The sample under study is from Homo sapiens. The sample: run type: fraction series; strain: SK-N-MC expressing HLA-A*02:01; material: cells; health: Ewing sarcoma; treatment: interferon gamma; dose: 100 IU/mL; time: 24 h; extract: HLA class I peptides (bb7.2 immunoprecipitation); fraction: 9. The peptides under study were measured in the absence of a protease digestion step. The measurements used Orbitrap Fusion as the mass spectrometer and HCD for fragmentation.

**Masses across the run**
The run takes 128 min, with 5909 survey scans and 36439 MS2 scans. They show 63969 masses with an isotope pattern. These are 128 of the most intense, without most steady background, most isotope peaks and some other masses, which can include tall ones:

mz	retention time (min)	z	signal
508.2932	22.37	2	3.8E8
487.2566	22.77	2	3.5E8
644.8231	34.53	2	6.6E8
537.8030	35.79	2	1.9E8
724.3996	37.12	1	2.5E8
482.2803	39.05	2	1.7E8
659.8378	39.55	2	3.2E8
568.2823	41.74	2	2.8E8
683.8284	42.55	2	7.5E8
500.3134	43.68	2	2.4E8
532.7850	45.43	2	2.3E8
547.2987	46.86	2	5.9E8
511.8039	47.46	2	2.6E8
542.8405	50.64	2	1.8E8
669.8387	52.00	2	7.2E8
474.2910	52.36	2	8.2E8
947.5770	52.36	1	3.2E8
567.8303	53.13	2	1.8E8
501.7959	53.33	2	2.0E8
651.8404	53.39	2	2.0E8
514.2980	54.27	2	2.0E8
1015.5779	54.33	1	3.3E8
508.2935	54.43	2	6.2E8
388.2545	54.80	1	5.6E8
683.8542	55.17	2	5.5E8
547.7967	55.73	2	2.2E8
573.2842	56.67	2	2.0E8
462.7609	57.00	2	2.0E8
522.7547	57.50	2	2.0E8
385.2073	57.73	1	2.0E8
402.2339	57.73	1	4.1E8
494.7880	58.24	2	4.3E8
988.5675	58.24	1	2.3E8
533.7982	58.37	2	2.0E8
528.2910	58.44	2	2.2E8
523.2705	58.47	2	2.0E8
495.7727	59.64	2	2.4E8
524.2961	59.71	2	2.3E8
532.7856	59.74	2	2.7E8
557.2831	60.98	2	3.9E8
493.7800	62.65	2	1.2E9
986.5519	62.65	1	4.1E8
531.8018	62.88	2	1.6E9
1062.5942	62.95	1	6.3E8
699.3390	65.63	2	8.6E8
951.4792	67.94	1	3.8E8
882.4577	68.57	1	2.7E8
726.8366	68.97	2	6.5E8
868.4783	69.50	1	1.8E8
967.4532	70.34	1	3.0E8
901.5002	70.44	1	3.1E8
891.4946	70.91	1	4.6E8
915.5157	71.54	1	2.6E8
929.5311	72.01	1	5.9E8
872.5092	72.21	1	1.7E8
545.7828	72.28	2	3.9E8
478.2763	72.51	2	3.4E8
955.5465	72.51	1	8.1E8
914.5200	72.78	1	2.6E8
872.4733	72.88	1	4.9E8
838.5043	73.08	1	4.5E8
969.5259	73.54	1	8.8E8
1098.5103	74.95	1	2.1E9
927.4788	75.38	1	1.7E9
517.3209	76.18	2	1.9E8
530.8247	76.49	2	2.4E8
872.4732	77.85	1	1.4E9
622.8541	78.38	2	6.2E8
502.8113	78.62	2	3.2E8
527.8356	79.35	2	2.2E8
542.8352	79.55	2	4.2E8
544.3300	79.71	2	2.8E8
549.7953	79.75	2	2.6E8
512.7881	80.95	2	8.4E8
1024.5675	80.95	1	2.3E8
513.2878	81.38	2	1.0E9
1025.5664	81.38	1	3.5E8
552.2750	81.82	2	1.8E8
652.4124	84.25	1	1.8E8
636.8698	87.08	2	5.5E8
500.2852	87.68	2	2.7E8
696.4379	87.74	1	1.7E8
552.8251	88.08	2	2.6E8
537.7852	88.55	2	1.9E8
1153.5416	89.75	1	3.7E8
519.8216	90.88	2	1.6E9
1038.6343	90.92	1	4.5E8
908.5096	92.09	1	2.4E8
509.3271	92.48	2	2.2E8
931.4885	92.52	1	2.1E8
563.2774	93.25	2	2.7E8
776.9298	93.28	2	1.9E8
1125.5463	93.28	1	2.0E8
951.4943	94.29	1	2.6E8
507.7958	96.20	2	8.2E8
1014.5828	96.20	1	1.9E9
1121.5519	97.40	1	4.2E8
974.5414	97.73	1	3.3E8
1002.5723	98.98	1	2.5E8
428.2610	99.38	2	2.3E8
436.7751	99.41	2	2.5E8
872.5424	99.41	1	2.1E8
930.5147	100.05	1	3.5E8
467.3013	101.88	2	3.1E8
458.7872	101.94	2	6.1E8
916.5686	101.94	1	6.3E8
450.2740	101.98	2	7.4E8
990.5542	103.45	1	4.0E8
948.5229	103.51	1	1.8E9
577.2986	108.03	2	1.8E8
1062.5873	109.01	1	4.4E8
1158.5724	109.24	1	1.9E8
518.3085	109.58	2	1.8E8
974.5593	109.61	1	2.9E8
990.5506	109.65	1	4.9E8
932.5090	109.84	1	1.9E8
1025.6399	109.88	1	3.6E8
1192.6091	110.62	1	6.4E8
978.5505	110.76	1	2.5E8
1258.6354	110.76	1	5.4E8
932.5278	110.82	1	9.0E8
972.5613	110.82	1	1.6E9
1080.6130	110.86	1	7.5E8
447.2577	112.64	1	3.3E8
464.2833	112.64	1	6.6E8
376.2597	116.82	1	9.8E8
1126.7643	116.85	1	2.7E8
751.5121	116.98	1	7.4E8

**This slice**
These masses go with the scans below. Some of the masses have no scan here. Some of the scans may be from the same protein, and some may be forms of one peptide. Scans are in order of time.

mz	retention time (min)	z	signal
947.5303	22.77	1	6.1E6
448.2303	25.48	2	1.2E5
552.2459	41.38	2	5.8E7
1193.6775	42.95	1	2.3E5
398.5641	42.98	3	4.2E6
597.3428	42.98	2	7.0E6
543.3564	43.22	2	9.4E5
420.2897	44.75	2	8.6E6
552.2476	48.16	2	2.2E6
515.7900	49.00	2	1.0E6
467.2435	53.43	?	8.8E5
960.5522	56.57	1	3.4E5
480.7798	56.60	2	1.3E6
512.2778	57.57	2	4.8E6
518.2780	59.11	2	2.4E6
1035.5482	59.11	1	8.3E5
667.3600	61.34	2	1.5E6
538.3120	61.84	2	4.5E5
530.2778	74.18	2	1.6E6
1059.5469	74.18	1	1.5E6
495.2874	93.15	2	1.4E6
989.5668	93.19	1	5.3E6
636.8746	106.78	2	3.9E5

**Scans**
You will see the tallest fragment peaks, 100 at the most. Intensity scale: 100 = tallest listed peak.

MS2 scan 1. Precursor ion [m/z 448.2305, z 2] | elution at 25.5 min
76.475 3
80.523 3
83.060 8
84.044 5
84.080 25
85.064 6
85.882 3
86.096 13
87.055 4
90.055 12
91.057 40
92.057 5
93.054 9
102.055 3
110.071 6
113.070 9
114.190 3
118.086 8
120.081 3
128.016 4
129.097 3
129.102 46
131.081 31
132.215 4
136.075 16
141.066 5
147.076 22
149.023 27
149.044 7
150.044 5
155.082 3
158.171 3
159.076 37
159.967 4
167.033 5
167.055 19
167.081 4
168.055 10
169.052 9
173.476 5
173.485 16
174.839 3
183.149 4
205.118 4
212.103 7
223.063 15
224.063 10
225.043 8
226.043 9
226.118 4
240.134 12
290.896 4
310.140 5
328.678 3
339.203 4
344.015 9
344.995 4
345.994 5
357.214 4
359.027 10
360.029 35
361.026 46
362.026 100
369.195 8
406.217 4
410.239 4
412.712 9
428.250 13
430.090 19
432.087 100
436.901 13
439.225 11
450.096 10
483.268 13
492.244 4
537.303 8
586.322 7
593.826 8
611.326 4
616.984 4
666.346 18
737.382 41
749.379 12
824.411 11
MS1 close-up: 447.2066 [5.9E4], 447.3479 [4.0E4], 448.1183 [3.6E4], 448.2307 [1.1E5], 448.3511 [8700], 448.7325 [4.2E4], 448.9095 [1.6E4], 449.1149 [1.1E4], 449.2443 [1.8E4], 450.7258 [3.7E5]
Matches: {"ASAEKVYGA": "99%"}
Fragment annotation:
84.044	E-H2O immonium
84.080	K-NH3 immonium
90.055	y1
102.055	E immonium
131.081	a2
136.075	Y immonium
141.066	b2-H2O
147.076	y2
159.076	b2
212.103	b3-H2O
310.140	y3
339.203	int(EKV-H2O)
357.214	int(EKV)
369.195	y7(2+)
412.712	y8(2+)
428.250	int(AEKV)
439.225	prec-H2O(2+)
537.303	y5
586.322	b6
666.346	y6
737.382	y7
749.379	b7
824.411	y8

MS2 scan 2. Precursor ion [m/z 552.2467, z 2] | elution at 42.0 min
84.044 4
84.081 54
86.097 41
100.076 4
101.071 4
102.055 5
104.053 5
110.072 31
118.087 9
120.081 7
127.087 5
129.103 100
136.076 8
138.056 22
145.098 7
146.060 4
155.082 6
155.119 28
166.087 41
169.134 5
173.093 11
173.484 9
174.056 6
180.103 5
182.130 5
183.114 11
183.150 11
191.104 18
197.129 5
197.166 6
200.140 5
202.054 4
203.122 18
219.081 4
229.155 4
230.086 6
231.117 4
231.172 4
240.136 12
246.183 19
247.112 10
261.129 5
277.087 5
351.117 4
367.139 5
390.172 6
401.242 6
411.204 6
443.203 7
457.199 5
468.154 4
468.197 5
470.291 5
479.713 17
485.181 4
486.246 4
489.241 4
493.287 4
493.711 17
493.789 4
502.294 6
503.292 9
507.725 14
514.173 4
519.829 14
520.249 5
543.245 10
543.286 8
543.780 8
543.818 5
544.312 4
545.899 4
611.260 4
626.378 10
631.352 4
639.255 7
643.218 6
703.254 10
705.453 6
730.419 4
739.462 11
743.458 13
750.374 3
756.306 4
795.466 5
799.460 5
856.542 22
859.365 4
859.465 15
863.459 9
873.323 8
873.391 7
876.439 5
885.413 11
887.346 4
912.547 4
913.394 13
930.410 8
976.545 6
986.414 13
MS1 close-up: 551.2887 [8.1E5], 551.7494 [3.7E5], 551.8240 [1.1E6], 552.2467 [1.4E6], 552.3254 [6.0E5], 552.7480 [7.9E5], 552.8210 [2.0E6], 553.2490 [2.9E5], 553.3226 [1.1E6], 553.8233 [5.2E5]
Matches: {"VMDNHM(+15.99)ELV": "75%", "VM(+15.99)DNHMELV": "5%"}
The peaks do not settle the modification site.
Fragment annotation, taking the likeliest candidate:
84.044	E-H2O immonium
86.097	L/I immonium
100.076	y1-H2O
102.055	E immonium
104.053	M immonium
110.072	H immonium
118.087	y1
203.122	a2
231.117	b2
231.172	y2
489.241	y4-H2O
493.711	b8(2+)
520.249	prec-CH4SO(2+)
543.245	prec-H2O(2+)
873.323	b7
873.391	y7
986.414	b8
Likely co-fragmented peptide: KILM(+15.99)EVEKV [z=2] - y2 246.183, b5 631.352, b6 730.419, y6 750.374, b7 859.465, y7 863.459, y8 976.545

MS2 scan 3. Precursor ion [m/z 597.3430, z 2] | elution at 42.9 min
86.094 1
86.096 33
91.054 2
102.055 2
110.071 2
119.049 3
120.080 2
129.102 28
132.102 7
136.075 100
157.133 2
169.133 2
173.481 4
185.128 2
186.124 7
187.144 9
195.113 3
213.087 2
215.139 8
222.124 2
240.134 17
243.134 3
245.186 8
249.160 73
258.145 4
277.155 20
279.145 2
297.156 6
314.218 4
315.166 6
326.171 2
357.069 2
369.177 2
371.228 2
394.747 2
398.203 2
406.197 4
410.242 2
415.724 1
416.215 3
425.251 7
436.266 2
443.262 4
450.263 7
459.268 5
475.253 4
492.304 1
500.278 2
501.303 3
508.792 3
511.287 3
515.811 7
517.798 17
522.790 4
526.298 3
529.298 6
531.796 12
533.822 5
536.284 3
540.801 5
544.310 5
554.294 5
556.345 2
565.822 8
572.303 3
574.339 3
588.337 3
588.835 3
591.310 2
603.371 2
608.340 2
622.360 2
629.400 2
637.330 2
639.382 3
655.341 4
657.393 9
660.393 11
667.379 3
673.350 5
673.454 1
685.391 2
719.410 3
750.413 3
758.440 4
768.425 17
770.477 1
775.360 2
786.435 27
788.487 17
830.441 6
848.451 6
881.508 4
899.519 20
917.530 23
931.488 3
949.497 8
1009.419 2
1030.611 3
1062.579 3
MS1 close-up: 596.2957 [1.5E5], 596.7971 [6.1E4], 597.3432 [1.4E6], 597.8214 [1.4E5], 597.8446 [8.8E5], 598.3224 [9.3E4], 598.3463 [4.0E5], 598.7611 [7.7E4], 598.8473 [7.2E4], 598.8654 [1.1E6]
Matches: {"YLEKGKETLL": "99%"}
Fragment annotation:
86.096	L/I immonium
102.055	E immonium
132.102	y1
136.075	Y immonium
186.124	int(KG)
187.144	int(TL-CO)
215.139	int(TL)
240.134	int(EK-H2O)
243.134	int(LE)
245.186	y2
249.160	a2
258.145	int(EK)
277.155	b2
297.156	int(EKG-H2O)
314.218	int(KGK)
315.166	int(EKG)
371.228	int(LEK)
394.747	y7(2+)
406.197	b3
415.724	b7-H2O(2+)
416.215	b7-NH3(2+)
443.262	int(EKGK)
450.263	y8-H2O(2+)
459.268	y8(2+)
475.253	b8(2+)
515.811	y9(2+)
522.790	b9-H2O(2+)
531.796	b9(2+)
588.337	prec-H2O(2+)
588.835	prec-H2O(2+)+i
591.310	b5
603.371	y5
660.393	y6
719.410	b6
770.477	y7-H2O
788.487	y7
830.441	b7-H2O
848.451	b7
899.519	y8-H2O
917.530	y8
931.488	b8-H2O
949.497	b8
1030.611	y9
1062.579	b9

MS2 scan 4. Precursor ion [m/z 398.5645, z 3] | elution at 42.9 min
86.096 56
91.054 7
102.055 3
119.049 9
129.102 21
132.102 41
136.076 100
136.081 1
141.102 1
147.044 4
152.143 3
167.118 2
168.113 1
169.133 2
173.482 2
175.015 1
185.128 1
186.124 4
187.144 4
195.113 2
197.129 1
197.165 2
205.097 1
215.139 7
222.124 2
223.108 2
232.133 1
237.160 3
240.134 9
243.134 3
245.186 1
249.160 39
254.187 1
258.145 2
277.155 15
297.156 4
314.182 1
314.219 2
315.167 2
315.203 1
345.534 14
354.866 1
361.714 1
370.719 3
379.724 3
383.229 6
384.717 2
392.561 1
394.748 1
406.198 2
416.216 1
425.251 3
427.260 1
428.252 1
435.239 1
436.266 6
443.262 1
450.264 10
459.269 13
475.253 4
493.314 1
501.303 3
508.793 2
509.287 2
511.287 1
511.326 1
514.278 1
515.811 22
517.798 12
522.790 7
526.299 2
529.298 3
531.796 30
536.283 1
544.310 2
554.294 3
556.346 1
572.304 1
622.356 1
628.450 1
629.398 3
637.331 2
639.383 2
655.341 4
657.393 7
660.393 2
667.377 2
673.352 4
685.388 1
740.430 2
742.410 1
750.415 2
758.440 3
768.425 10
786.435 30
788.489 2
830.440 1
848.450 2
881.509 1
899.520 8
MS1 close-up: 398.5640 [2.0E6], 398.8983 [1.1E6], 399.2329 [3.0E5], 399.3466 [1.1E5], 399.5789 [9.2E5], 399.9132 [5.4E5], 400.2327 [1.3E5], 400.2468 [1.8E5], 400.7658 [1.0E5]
The same neutral mass as scan 3, at another charge and at about the same time. Shared peaks include that scan's b9(2+), y1, y2, y6, y7, y7(2+), y8(2+) and y9(2+).
Matches: {"YLEKGKETLL": "99%"}
Fragment annotation:
86.096	L/I immonium
102.055	E immonium
132.102	y1
136.076	Y immonium
186.124	int(KG)
187.144	int(TL-CO)
197.129	int(TL-H2O)
215.139	int(TL)
240.134	int(EK-H2O)
243.134	int(LE)
245.186	y2
249.160	a2
258.145	int(EK)
277.155	b2
297.156	int(EKG-H2O)
314.219	int(KGK)
315.167	int(EKG)
392.561	prec-H2O(3+)
394.748	y7(2+)
406.198	b3
416.216	b7-NH3(2+)
428.252	int(LEKG)
443.262	int(EKGK)
450.264	y8-H2O(2+)
459.269	y8(2+)
475.253	b8(2+)
515.811	y9(2+)
522.790	b9-H2O(2+)
531.796	b9(2+)
660.393	y6
788.489	y7
830.440	b7-H2O
848.450	b7
899.520	y8-H2O

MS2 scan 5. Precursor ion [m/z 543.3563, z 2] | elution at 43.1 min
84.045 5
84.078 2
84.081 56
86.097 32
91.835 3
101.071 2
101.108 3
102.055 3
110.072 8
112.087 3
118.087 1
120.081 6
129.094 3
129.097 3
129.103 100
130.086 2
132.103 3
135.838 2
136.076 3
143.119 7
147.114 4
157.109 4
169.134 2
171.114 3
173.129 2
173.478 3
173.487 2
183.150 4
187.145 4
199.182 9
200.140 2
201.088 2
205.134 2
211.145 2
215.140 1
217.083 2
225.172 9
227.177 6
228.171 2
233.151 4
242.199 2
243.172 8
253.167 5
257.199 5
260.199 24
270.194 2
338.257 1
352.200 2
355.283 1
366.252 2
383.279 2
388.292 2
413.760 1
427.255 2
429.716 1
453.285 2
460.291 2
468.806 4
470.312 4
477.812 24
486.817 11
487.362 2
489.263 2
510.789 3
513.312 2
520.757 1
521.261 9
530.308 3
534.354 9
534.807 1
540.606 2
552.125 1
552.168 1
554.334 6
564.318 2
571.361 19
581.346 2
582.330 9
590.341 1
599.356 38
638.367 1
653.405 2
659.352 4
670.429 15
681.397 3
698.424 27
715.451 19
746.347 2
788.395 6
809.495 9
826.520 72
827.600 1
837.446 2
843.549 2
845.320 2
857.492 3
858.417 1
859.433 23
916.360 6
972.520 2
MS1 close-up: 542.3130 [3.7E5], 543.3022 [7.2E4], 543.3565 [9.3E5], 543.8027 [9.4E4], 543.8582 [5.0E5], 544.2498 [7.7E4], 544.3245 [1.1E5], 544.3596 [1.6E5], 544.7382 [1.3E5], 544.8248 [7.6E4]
Matches: {"RLLSEVKKL": "99%"}
Fragment annotation:
84.045	E-H2O immonium
84.081	K-NH3 immonium
86.097	L/I immonium
101.108	K immonium
102.055	E immonium
112.087	R-NH3 immonium
132.103	y1
242.199	a2
243.172	y2-NH3
253.167	b2-NH3
260.199	y2
270.194	b2
355.283	a3
366.252	b3-NH3
383.279	b3
388.292	y3
413.760	b7(2+)
453.285	b4-NH3
468.806	b8-H2O(2+)
470.312	b4
477.812	b8(2+)
487.362	y4
534.354	prec-H2O(2+)
571.361	a5
581.346	b5-H2O
582.330	b5-NH3
599.356	b5
670.429	a6
681.397	b6-NH3
698.424	b6
809.495	b7-NH3
826.520	b7
Likely co-fragmented peptide: LLAEENQRL [z=2] - b2 227.177, b4 427.255, y4 530.308, y5 659.352, y6 788.395, y7 859.433, y8 972.520

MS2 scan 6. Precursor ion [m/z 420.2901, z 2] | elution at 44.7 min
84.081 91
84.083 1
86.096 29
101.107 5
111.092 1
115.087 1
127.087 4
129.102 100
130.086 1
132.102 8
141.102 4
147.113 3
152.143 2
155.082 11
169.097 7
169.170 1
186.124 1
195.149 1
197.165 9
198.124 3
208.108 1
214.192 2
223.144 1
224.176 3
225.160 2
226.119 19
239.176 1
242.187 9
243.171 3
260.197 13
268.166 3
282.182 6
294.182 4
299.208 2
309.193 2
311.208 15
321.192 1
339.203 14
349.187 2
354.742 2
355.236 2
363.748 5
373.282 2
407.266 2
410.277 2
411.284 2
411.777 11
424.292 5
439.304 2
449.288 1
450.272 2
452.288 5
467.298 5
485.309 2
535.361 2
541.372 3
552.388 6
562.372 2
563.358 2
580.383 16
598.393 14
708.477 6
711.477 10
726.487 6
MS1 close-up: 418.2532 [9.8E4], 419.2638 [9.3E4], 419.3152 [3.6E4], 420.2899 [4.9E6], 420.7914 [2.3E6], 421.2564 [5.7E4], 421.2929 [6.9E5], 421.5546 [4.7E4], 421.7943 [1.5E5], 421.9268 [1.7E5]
Matches: {"KLGPALKI": "70%", "KLGPAIKL": "15%", "KLGPALKL": "15%"}
The I/L forms fit the peaks equally well.
Fragment annotation, taking the likeliest candidate:
84.081	K-NH3 immonium
86.096	L/I immonium
101.107	a1
132.102	y1
214.192	a2
224.176	b2-H2O
225.160	b2-NH3
226.119	int(GPA)
242.187	b2
243.171	y2-NH3
260.197	y2
268.166	int(LGP)
282.182	b3-NH3
299.208	b3
339.203	int(LGPA)
354.742	b7(2+)
373.282	y3
410.277	int(PALK)
411.284	prec-H2O(2+)
411.777	prec-NH3(2+)
439.304	a5
449.288	b5-H2O
450.272	b5-NH3
467.298	b5
541.372	y5
552.388	a6
562.372	b6-H2O
563.358	b6-NH3
580.383	b6
598.393	y6
708.477	b7
711.477	y7

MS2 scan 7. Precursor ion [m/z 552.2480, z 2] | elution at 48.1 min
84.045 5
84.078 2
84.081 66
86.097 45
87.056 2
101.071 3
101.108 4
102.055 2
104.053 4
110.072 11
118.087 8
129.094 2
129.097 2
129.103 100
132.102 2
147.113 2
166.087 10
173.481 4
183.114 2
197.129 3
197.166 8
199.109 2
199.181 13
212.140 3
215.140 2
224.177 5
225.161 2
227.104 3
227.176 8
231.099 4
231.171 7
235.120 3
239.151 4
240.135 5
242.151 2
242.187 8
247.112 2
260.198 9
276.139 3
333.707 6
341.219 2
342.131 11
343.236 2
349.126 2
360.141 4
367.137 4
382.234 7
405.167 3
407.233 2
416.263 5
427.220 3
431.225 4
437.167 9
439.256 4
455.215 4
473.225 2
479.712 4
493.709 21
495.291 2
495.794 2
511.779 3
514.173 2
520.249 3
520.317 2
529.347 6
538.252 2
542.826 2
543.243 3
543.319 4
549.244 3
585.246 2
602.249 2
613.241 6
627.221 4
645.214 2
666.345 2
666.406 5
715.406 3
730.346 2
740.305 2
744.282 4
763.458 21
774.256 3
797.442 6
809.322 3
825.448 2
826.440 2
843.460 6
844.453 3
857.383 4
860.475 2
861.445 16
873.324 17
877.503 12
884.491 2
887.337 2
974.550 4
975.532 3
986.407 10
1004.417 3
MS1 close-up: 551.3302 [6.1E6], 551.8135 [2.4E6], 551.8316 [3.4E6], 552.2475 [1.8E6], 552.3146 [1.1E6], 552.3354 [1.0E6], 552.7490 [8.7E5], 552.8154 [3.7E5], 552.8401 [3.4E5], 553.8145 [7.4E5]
Matches: {"VM(+15.99)DNHMELV": "99%"}
Fragment annotation:
84.045	E-H2O immonium
86.097	L/I immonium
87.056	N immonium
102.055	E immonium
104.053	M immonium
110.072	H immonium
118.087	y1
183.114	b2-CH4SO
231.171	y2
247.112	b2
367.137	int(DNH)
437.167	b7(2+)
493.709	b8(2+)
514.173	int(M(+15.99)DNH)
520.249	prec-CH4SO(2+)
543.243	prec-H2O(2+)
549.244	b5-CH4SO
585.246	a5
613.241	b5
744.282	b6
809.322	b7-CH4SO
857.383	y7
873.324	b7
986.407	b8
1004.417	y8

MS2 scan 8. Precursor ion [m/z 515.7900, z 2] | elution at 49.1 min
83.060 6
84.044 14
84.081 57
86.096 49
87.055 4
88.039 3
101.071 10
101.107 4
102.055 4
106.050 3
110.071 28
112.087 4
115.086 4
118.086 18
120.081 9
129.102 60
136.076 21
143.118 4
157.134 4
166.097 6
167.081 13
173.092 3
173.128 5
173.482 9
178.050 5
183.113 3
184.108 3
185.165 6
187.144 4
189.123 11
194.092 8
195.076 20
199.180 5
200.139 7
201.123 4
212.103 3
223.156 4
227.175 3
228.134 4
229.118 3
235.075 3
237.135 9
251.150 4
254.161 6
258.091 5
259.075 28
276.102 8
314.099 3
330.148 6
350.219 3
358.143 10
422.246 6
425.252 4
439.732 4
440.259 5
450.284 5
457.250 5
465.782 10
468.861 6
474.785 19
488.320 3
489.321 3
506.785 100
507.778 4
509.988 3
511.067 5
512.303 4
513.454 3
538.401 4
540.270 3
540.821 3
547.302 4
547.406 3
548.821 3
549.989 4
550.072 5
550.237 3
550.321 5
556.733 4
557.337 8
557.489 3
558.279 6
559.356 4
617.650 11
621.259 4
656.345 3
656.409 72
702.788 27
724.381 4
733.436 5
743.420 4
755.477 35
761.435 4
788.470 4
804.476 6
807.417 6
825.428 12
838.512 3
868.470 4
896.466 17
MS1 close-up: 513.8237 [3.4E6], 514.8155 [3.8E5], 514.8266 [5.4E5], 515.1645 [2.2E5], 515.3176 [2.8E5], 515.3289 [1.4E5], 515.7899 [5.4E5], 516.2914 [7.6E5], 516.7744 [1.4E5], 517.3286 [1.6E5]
Matches: {"QM(+15.99)VPRLTAV": "99%"}
Fragment annotation:
84.044	Q-NH3 immonium
86.096	L/I immonium
101.071	a1
112.087	R-NH3 immonium
118.086	y1
189.123	y2
212.103	b2-CH4SO
258.091	b2-H2O
259.075	b2-NH3
276.102	b2
358.143	b3-NH3
457.250	b8(2+)
506.785	prec-H2O(2+)
559.356	y5
656.409	y6
724.381	b6-NH3
755.477	y7
825.428	b7-NH3
838.512	y8-CH4SO
896.466	b8-NH3

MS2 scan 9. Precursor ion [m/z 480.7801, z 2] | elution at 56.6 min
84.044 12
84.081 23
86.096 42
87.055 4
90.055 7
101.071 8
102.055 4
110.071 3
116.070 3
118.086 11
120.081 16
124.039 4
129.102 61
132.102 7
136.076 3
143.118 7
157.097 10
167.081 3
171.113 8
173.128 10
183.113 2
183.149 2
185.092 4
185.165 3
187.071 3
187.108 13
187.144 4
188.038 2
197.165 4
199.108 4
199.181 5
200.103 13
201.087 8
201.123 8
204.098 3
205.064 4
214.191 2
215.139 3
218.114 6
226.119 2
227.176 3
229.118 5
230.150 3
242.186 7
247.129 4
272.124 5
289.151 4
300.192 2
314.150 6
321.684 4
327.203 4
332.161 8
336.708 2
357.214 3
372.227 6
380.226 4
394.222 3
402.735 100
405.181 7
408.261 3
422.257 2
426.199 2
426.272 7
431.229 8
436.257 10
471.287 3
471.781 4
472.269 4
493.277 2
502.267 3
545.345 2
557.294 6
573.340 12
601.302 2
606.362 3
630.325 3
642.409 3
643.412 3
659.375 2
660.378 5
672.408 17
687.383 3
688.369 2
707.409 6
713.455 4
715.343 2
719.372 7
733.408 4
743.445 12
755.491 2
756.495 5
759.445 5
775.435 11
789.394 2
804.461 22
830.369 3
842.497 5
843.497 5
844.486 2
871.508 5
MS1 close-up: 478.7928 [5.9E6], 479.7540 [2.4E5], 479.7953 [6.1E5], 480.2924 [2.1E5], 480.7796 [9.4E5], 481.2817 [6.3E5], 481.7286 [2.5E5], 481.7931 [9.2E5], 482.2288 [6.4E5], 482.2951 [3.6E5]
Matches: {"KLPSFVAQA": "99%"}
Fragment annotation:
84.044	Q-NH3 immonium
84.081	K-NH3 immonium
86.096	L/I immonium
90.055	y1
101.071	Q immonium
120.081	F immonium
200.103	y2-H2O
201.087	y2-NH3
214.191	a2
218.114	y2
242.186	b2
272.124	y3-NH3
289.151	y3
314.150	int(PSF-H2O)
332.161	int(PSF)
336.708	b6(2+)
372.227	b7(2+)
408.261	b4-H2O
426.272	b4
431.229	int(PSFV)
436.257	b8(2+)
472.269	prec-NH3(2+)
502.267	int(PSFVA)
545.345	a5
573.340	b5
630.325	int(PSFVAQ)
672.408	b6
719.372	y7
743.445	b7
871.508	b8

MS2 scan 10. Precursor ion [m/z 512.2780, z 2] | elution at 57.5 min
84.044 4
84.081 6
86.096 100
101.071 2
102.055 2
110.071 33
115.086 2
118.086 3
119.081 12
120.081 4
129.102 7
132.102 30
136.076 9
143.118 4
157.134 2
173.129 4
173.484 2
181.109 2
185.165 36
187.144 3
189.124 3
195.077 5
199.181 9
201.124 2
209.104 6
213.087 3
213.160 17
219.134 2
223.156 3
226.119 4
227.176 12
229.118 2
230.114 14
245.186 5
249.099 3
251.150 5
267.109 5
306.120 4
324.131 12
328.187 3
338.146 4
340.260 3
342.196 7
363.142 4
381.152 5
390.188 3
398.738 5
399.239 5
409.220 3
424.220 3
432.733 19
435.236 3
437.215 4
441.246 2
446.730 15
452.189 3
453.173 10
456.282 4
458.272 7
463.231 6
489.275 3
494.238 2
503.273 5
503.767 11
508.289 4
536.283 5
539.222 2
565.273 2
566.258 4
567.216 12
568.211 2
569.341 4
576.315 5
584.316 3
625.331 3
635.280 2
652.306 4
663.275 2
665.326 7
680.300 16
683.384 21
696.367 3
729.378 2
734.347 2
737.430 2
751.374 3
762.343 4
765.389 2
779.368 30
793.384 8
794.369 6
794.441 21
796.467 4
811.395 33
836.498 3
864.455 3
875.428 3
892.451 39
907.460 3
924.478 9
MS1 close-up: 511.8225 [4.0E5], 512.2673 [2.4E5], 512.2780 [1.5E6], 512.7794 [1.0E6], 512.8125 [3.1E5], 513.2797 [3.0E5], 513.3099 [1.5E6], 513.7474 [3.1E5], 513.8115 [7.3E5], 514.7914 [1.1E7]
Matches: {"VLDAHENLL": "99%"}
Fragment annotation:
84.044	E-H2O immonium
86.096	L/I immonium
102.055	E immonium
110.071	H immonium
132.102	y1
181.109	int(AH-CO)
185.165	a2
201.124	int(LD-CO)
209.104	int(AH)
213.160	b2
227.176	y2-H2O
229.118	int(LD)
245.186	y2
249.099	int(HE-H2O)
267.109	int(HE)
324.131	int(DAH)
328.187	b3
338.146	int(AHE)
363.142	int(HEN-H2O)
381.152	int(HEN)
390.188	b7(2+)
437.215	int(LDAH)
446.730	b8(2+)
452.189	int(AHEN)
453.173	int(DAHE)
494.238	int(HENL)
503.273	prec-H2O(2+)
503.767	prec-NH3(2+)
508.289	a5
536.283	b5
625.331	y5
665.326	b6
696.367	y6
751.374	a7
762.343	b7-NH3
779.368	b7
793.384	y7-H2O
794.369	y7-NH3
811.395	y7
864.455	a8
875.428	b8-NH3
892.451	b8
907.460	y8-NH3
924.478	y8

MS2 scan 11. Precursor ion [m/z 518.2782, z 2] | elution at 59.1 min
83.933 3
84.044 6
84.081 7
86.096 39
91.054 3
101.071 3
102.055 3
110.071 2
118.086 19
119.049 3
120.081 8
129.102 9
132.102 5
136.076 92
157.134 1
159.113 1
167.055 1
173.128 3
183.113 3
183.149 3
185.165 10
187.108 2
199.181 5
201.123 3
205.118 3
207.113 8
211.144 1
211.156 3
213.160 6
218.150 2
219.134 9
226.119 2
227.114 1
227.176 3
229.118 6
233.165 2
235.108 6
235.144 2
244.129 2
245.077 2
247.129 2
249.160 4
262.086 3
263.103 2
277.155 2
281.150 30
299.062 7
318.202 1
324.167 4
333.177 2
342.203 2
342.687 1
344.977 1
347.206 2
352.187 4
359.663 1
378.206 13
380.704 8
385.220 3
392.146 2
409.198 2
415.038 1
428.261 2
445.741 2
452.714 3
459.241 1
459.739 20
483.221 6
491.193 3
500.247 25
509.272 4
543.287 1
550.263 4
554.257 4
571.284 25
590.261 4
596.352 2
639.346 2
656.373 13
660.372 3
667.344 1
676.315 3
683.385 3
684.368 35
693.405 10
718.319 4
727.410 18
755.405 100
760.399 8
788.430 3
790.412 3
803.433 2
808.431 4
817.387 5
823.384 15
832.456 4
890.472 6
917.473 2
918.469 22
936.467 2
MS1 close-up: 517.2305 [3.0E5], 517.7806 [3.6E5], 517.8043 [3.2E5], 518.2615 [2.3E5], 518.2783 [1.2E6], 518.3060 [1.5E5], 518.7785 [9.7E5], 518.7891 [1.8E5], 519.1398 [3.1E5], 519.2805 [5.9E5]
Matches: {"RVEDAIAYV": "99%"}
Fragment annotation:
84.044	E-H2O immonium
86.096	L/I immonium
102.055	E immonium
118.086	y1
136.076	Y immonium
201.123	int(VE-CO)
207.113	int(AY-CO)
229.118	int(VE)
235.108	int(AY)
245.077	int(ED)
281.150	y2
342.687	b6(2+)
352.187	y3
378.206	b7(2+)
385.220	b3
459.739	b8(2+)
483.221	b4-NH3
500.247	b4
509.272	prec-H2O(2+)
543.287	a5
554.257	b5-NH3
571.284	b5
656.373	a6
667.344	b6-NH3
684.368	b6
727.410	a7
755.405	b7
890.472	a8
918.469	b8
Likely co-fragmented peptide: NM(+15.99)TQVQVSL [z=2] - y1 132.102, y2 219.134, b2 262.086, y3 318.202, b4 491.193, b5 590.261, b6 718.319, b7 817.387

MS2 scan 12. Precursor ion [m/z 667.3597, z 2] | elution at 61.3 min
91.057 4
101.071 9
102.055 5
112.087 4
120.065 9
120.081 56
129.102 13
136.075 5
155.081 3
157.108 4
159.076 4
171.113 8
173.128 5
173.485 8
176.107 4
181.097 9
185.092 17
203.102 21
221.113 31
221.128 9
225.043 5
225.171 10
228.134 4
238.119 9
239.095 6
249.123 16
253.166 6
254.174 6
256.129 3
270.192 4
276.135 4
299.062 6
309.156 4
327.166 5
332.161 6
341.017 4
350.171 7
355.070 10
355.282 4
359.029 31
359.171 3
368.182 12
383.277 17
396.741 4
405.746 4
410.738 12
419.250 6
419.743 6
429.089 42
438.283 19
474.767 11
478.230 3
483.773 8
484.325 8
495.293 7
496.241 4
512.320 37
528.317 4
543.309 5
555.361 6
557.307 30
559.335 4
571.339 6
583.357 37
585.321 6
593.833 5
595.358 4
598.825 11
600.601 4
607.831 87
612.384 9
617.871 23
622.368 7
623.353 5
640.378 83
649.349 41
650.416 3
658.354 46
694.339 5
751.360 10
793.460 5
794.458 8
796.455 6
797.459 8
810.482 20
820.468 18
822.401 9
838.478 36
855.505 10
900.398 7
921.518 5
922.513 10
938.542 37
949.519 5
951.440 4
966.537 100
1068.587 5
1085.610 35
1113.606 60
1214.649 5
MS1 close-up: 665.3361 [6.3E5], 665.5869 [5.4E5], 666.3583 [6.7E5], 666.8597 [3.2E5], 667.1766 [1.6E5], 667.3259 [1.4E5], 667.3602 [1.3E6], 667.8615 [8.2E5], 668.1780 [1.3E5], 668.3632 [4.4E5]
Matches: {"RLLEAGPTQFTT": "99%"}
Fragment annotation:
101.071	Q immonium
102.055	y1-H2O
112.087	R-NH3 immonium
120.065	y1
120.081	F immonium
155.081	int(GP)
203.102	y2-H2O
221.113	y2
221.128	int(FT-CO)
238.119	int(GPT-H2O)
249.123	int(FT)
253.166	b2-NH3
256.129	int(GPT)
270.192	b2
276.135	int(QF)
309.156	int(PTQ-H2O)
327.166	int(PTQ)
350.171	y3-H2O
355.282	a3
368.182	y3
383.277	b3
410.738	b8-H2O(2+)
419.743	b8(2+)
474.767	b9-H2O(2+)
478.230	y4-H2O
483.773	b9(2+)
484.325	a4
495.293	b4-NH3
496.241	y4
512.320	b4
555.361	a5
557.307	b10(2+)
583.357	b5
598.825	b11-H2O(2+)
607.831	b11(2+)
612.384	a6
622.368	b6-H2O
623.353	b6-NH3
640.378	b6
658.354	prec-H2O(2+)
694.339	y6
751.360	y7
810.482	a8
820.468	b8-H2O
822.401	y8
838.478	b8
938.542	a9
949.519	b9-NH3
951.440	y9
966.537	b9
1085.610	a10
1113.606	b10
1214.649	b11

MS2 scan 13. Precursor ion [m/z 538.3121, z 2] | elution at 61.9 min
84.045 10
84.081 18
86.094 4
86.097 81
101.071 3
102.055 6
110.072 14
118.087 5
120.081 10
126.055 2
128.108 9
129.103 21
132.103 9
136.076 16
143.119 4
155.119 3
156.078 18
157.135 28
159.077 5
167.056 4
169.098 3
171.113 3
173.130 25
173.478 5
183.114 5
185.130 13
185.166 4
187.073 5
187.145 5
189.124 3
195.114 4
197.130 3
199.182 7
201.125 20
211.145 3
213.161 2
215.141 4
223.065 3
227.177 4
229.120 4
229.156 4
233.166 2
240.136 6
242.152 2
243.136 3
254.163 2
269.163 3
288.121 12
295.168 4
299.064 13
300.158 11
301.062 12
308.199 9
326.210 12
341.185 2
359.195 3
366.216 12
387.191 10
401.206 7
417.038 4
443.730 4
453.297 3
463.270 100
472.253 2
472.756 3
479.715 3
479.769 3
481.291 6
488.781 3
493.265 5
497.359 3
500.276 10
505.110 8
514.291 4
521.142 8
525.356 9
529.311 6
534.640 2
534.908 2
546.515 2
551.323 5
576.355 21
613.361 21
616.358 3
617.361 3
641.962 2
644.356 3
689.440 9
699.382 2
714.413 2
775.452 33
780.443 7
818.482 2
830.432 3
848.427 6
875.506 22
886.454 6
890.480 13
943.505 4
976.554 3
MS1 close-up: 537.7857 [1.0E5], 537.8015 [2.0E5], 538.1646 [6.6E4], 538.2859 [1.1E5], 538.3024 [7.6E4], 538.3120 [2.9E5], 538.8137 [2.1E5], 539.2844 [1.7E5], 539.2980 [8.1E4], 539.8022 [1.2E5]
Matches: {"VTGEIIPPLH": "99%"}
Fragment annotation:
84.045	E-H2O immonium
86.097	L/I immonium
102.055	E immonium
110.072	H immonium
156.078	y1
159.077	int(TG)
173.130	a2
183.114	b2-H2O
187.073	int(GE)
195.114	int(PP)
199.182	int(II-CO)
201.125	b2
211.145	int(IP)
215.141	int(EI-CO)
227.177	int(II)
240.136	b3-H2O
243.136	int(EI)
269.163	y2
288.121	int(TGE)
308.199	int(IPP)
359.195	a4
366.216	y3
387.191	b4
401.206	int(TGEI)
463.270	y4
488.781	y9(2+)
500.276	b5
529.311	prec-H2O(2+)
576.355	y5
613.361	b6
689.440	y6
818.482	y7
875.506	y8
976.554	y9
Likely co-fragmented peptide: AIDPRVQYL [z=2] - y1 132.103, b2 185.130, y2 295.168, b3 300.158, y6 775.452, b7 780.443, y7 890.480, b8 943.505

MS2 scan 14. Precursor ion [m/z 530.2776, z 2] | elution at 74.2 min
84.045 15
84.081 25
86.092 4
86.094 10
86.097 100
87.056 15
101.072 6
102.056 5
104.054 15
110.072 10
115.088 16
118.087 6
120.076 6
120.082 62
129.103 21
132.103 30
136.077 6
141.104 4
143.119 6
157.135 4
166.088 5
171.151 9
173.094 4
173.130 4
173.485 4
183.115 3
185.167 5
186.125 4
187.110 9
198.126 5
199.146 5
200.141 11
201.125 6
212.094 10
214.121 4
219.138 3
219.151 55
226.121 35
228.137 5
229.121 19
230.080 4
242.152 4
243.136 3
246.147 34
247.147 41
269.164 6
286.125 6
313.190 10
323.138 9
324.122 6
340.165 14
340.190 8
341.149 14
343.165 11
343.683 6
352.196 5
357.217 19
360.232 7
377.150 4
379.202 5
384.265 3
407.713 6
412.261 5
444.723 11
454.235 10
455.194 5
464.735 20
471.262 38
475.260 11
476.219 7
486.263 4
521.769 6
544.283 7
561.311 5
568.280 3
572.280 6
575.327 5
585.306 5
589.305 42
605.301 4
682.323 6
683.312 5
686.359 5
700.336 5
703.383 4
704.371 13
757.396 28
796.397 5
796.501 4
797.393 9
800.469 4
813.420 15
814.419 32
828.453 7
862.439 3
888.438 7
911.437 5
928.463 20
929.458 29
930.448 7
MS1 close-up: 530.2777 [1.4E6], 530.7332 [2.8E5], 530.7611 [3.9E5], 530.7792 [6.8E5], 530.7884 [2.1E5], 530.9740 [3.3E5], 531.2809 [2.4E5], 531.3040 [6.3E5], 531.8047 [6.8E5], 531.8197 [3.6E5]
Matches: {"FVIDNPQNI": "99%"}
Fragment annotation:
84.045	Q-NH3 immonium
86.097	L/I immonium
87.056	N immonium
101.072	Q immonium
120.082	F immonium
132.103	y1
198.126	int(PQ-CO)
219.151	a2
226.121	int(PQ)
228.137	y2-H2O
229.121	y2-NH3
230.080	int(DN)
246.147	y2
247.147	b2
340.165	int(NPQ)
343.165	int(IDN)
360.232	b3
454.235	y4-NH3
455.194	int(DNPQ)
471.262	y4
475.260	b4
521.769	prec-NH3(2+)
561.311	a5
568.280	y5-NH3
572.280	b5-NH3
585.306	y5
589.305	b5
682.323	y6-H2O
683.312	y6-NH3
686.359	b6
700.336	y6
797.393	b7-NH3
813.420	y7
814.419	b7
911.437	b8-NH3
928.463	b8
Likely co-fragmented peptide: VVNVYEPQL [z=2] - b2 199.146, b3 313.190, y3 357.217, b4 412.261, y4 486.263, b5 575.327, b6 704.371, y7 862.439

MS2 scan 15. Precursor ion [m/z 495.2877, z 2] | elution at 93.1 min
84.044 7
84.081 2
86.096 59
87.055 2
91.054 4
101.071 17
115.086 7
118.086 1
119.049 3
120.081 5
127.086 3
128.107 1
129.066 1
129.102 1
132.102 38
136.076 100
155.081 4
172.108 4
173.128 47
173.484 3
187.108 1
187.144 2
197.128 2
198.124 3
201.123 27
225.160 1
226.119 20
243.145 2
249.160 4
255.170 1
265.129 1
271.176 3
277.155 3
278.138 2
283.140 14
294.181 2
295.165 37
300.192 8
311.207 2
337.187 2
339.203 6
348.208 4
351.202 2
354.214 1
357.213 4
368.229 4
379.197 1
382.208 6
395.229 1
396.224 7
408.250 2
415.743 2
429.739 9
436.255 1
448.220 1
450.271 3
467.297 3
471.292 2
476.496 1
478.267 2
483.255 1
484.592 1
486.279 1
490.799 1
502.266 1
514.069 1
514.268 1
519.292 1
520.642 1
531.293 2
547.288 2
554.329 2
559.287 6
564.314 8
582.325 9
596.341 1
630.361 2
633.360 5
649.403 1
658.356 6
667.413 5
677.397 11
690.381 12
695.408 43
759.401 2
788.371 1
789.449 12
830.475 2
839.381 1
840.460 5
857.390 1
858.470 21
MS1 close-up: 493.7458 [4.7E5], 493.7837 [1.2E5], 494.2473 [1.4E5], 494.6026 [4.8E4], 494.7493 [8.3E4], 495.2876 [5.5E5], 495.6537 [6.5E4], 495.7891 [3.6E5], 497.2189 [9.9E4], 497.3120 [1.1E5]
Matches: {"SLVGPQIYL": "99%"}
Fragment annotation:
84.044	Q-NH3 immonium
86.096	L/I immonium
101.071	Q immonium
127.086	int(GP-CO)
132.102	y1
136.076	Y immonium
155.081	int(GP)
173.128	a2
198.124	int(PQ-CO)
201.123	b2
226.119	int(PQ)
277.155	y2-H2O
283.140	int(GPQ)
295.165	y2
300.192	b3
339.203	b4-H2O
357.213	b4
382.208	int(VGPQ)
396.224	int(GPQI)
408.250	y3
436.255	b5-H2O
486.279	prec-H2O(2+)
502.266	int(PQIY)
554.329	a6
564.314	b6-H2O
582.325	b6
633.360	y5
667.413	a7
677.397	b7-H2O
690.381	y6
695.408	b7
789.449	y7
830.475	a8
840.460	b8-H2O
858.470	b8

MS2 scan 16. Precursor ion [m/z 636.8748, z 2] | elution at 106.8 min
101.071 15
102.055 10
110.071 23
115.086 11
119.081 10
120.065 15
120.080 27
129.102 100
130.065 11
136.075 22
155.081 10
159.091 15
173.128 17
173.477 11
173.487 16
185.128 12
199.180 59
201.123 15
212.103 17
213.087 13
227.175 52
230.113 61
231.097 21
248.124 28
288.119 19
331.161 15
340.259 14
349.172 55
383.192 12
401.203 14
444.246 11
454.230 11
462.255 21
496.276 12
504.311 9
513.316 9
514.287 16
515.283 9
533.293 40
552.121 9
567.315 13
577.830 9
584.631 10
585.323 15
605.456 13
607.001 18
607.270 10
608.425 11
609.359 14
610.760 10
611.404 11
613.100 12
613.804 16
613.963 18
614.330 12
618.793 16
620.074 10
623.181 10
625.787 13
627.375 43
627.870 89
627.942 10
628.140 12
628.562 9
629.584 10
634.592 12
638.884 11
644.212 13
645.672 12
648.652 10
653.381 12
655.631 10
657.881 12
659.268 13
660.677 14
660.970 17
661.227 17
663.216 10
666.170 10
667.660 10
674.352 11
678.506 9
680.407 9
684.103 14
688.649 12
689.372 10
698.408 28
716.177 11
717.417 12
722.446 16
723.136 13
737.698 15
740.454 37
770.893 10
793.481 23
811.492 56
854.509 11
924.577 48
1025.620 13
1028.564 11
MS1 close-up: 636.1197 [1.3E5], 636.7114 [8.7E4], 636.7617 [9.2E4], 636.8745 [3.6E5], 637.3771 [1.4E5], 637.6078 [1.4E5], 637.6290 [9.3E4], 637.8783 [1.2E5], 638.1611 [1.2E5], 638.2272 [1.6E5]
Matches: {"LLLSEALALTQT": "99%"}
Fragment annotation:
101.071	Q immonium
102.055	y1-H2O
120.065	y1
173.128	int(LS-CO)
185.128	int(AL)
199.180	a2
201.123	int(LS)
227.175	b2
230.113	y2-H2O
231.097	y2-NH3
248.124	y2
288.119	int(SEA)
331.161	y3-H2O
340.259	b3
349.172	y3
401.203	int(LSEA)
444.246	y4-H2O
462.255	y4
515.283	y5-H2O
533.293	y5
609.359	b6-H2O
627.375	b6
627.870	prec-H2O(2+)
717.417	y7
722.446	b7-H2O
740.454	b7
793.481	b8-H2O
811.492	b8
924.577	b9
1025.620	b10
1028.564	y10-H2O

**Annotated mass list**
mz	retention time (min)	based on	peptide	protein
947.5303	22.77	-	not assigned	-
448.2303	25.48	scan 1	ASAEKVYGA	DENND4A
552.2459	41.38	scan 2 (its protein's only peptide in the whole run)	VMDNHM(+15.99)ELV (site uncertain)	GSTM5 (rests on one peptide)
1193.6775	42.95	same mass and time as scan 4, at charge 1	YLEKGKETLL	HLA-E
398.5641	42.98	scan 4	YLEKGKETLL	HLA-E
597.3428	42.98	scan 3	YLEKGKETLL	HLA-E
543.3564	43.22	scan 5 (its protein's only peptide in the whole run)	RLLSEVKKL	ACTR1B (or a close relative) (rests on one peptide)
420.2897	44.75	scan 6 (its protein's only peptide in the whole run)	KLGPALKI (I or L uncertain)	PHC3 (or a close relative) (rests on one peptide)
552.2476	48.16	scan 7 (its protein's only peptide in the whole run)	VM(+15.99)DNHMELV	GSTM5 (rests on one peptide)
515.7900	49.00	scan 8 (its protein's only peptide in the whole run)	QM(+15.99)VPRLTAV	PCNX4 (rests on one peptide)
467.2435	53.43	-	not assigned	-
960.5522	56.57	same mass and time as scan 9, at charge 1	KLPSFVAQA	DNAJC22
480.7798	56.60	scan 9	KLPSFVAQA	DNAJC22
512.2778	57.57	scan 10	VLDAHENLL	AP5S1
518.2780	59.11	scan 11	RVEDAIAYV	POLE
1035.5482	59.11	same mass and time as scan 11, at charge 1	RVEDAIAYV	POLE
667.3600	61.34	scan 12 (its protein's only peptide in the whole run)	RLLEAGPTQFTT	BRD8 (rests on one peptide)
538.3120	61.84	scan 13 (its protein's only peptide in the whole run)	VTGEIIPPLH	SGCE (rests on one peptide)
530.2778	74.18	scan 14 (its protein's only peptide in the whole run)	FVIDNPQNI	PLXNA1 (rests on one peptide)
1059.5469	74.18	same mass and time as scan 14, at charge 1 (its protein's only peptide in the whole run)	FVIDNPQNI	PLXNA1 (rests on one peptide)
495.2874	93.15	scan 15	SLVGPQIYL	DENND4A
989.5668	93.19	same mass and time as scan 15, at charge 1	SLVGPQIYL	DENND4A
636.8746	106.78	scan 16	LLLSEALALTQT	HLA-E

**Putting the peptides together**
- Scans 1 and 15: 2 peptides of C-myc promoter-binding protein (DENND4A, Q7Z401). These scans cover residues 81-89 and 263-271 of its 1863 residues.
- Scans 3, 4 and 16: 2 peptides of HLA class I histocompatibility antigen, alpha chain E (HLA-E, P13747). These scans cover residues 8-19 and 192-201 of its 358 residues.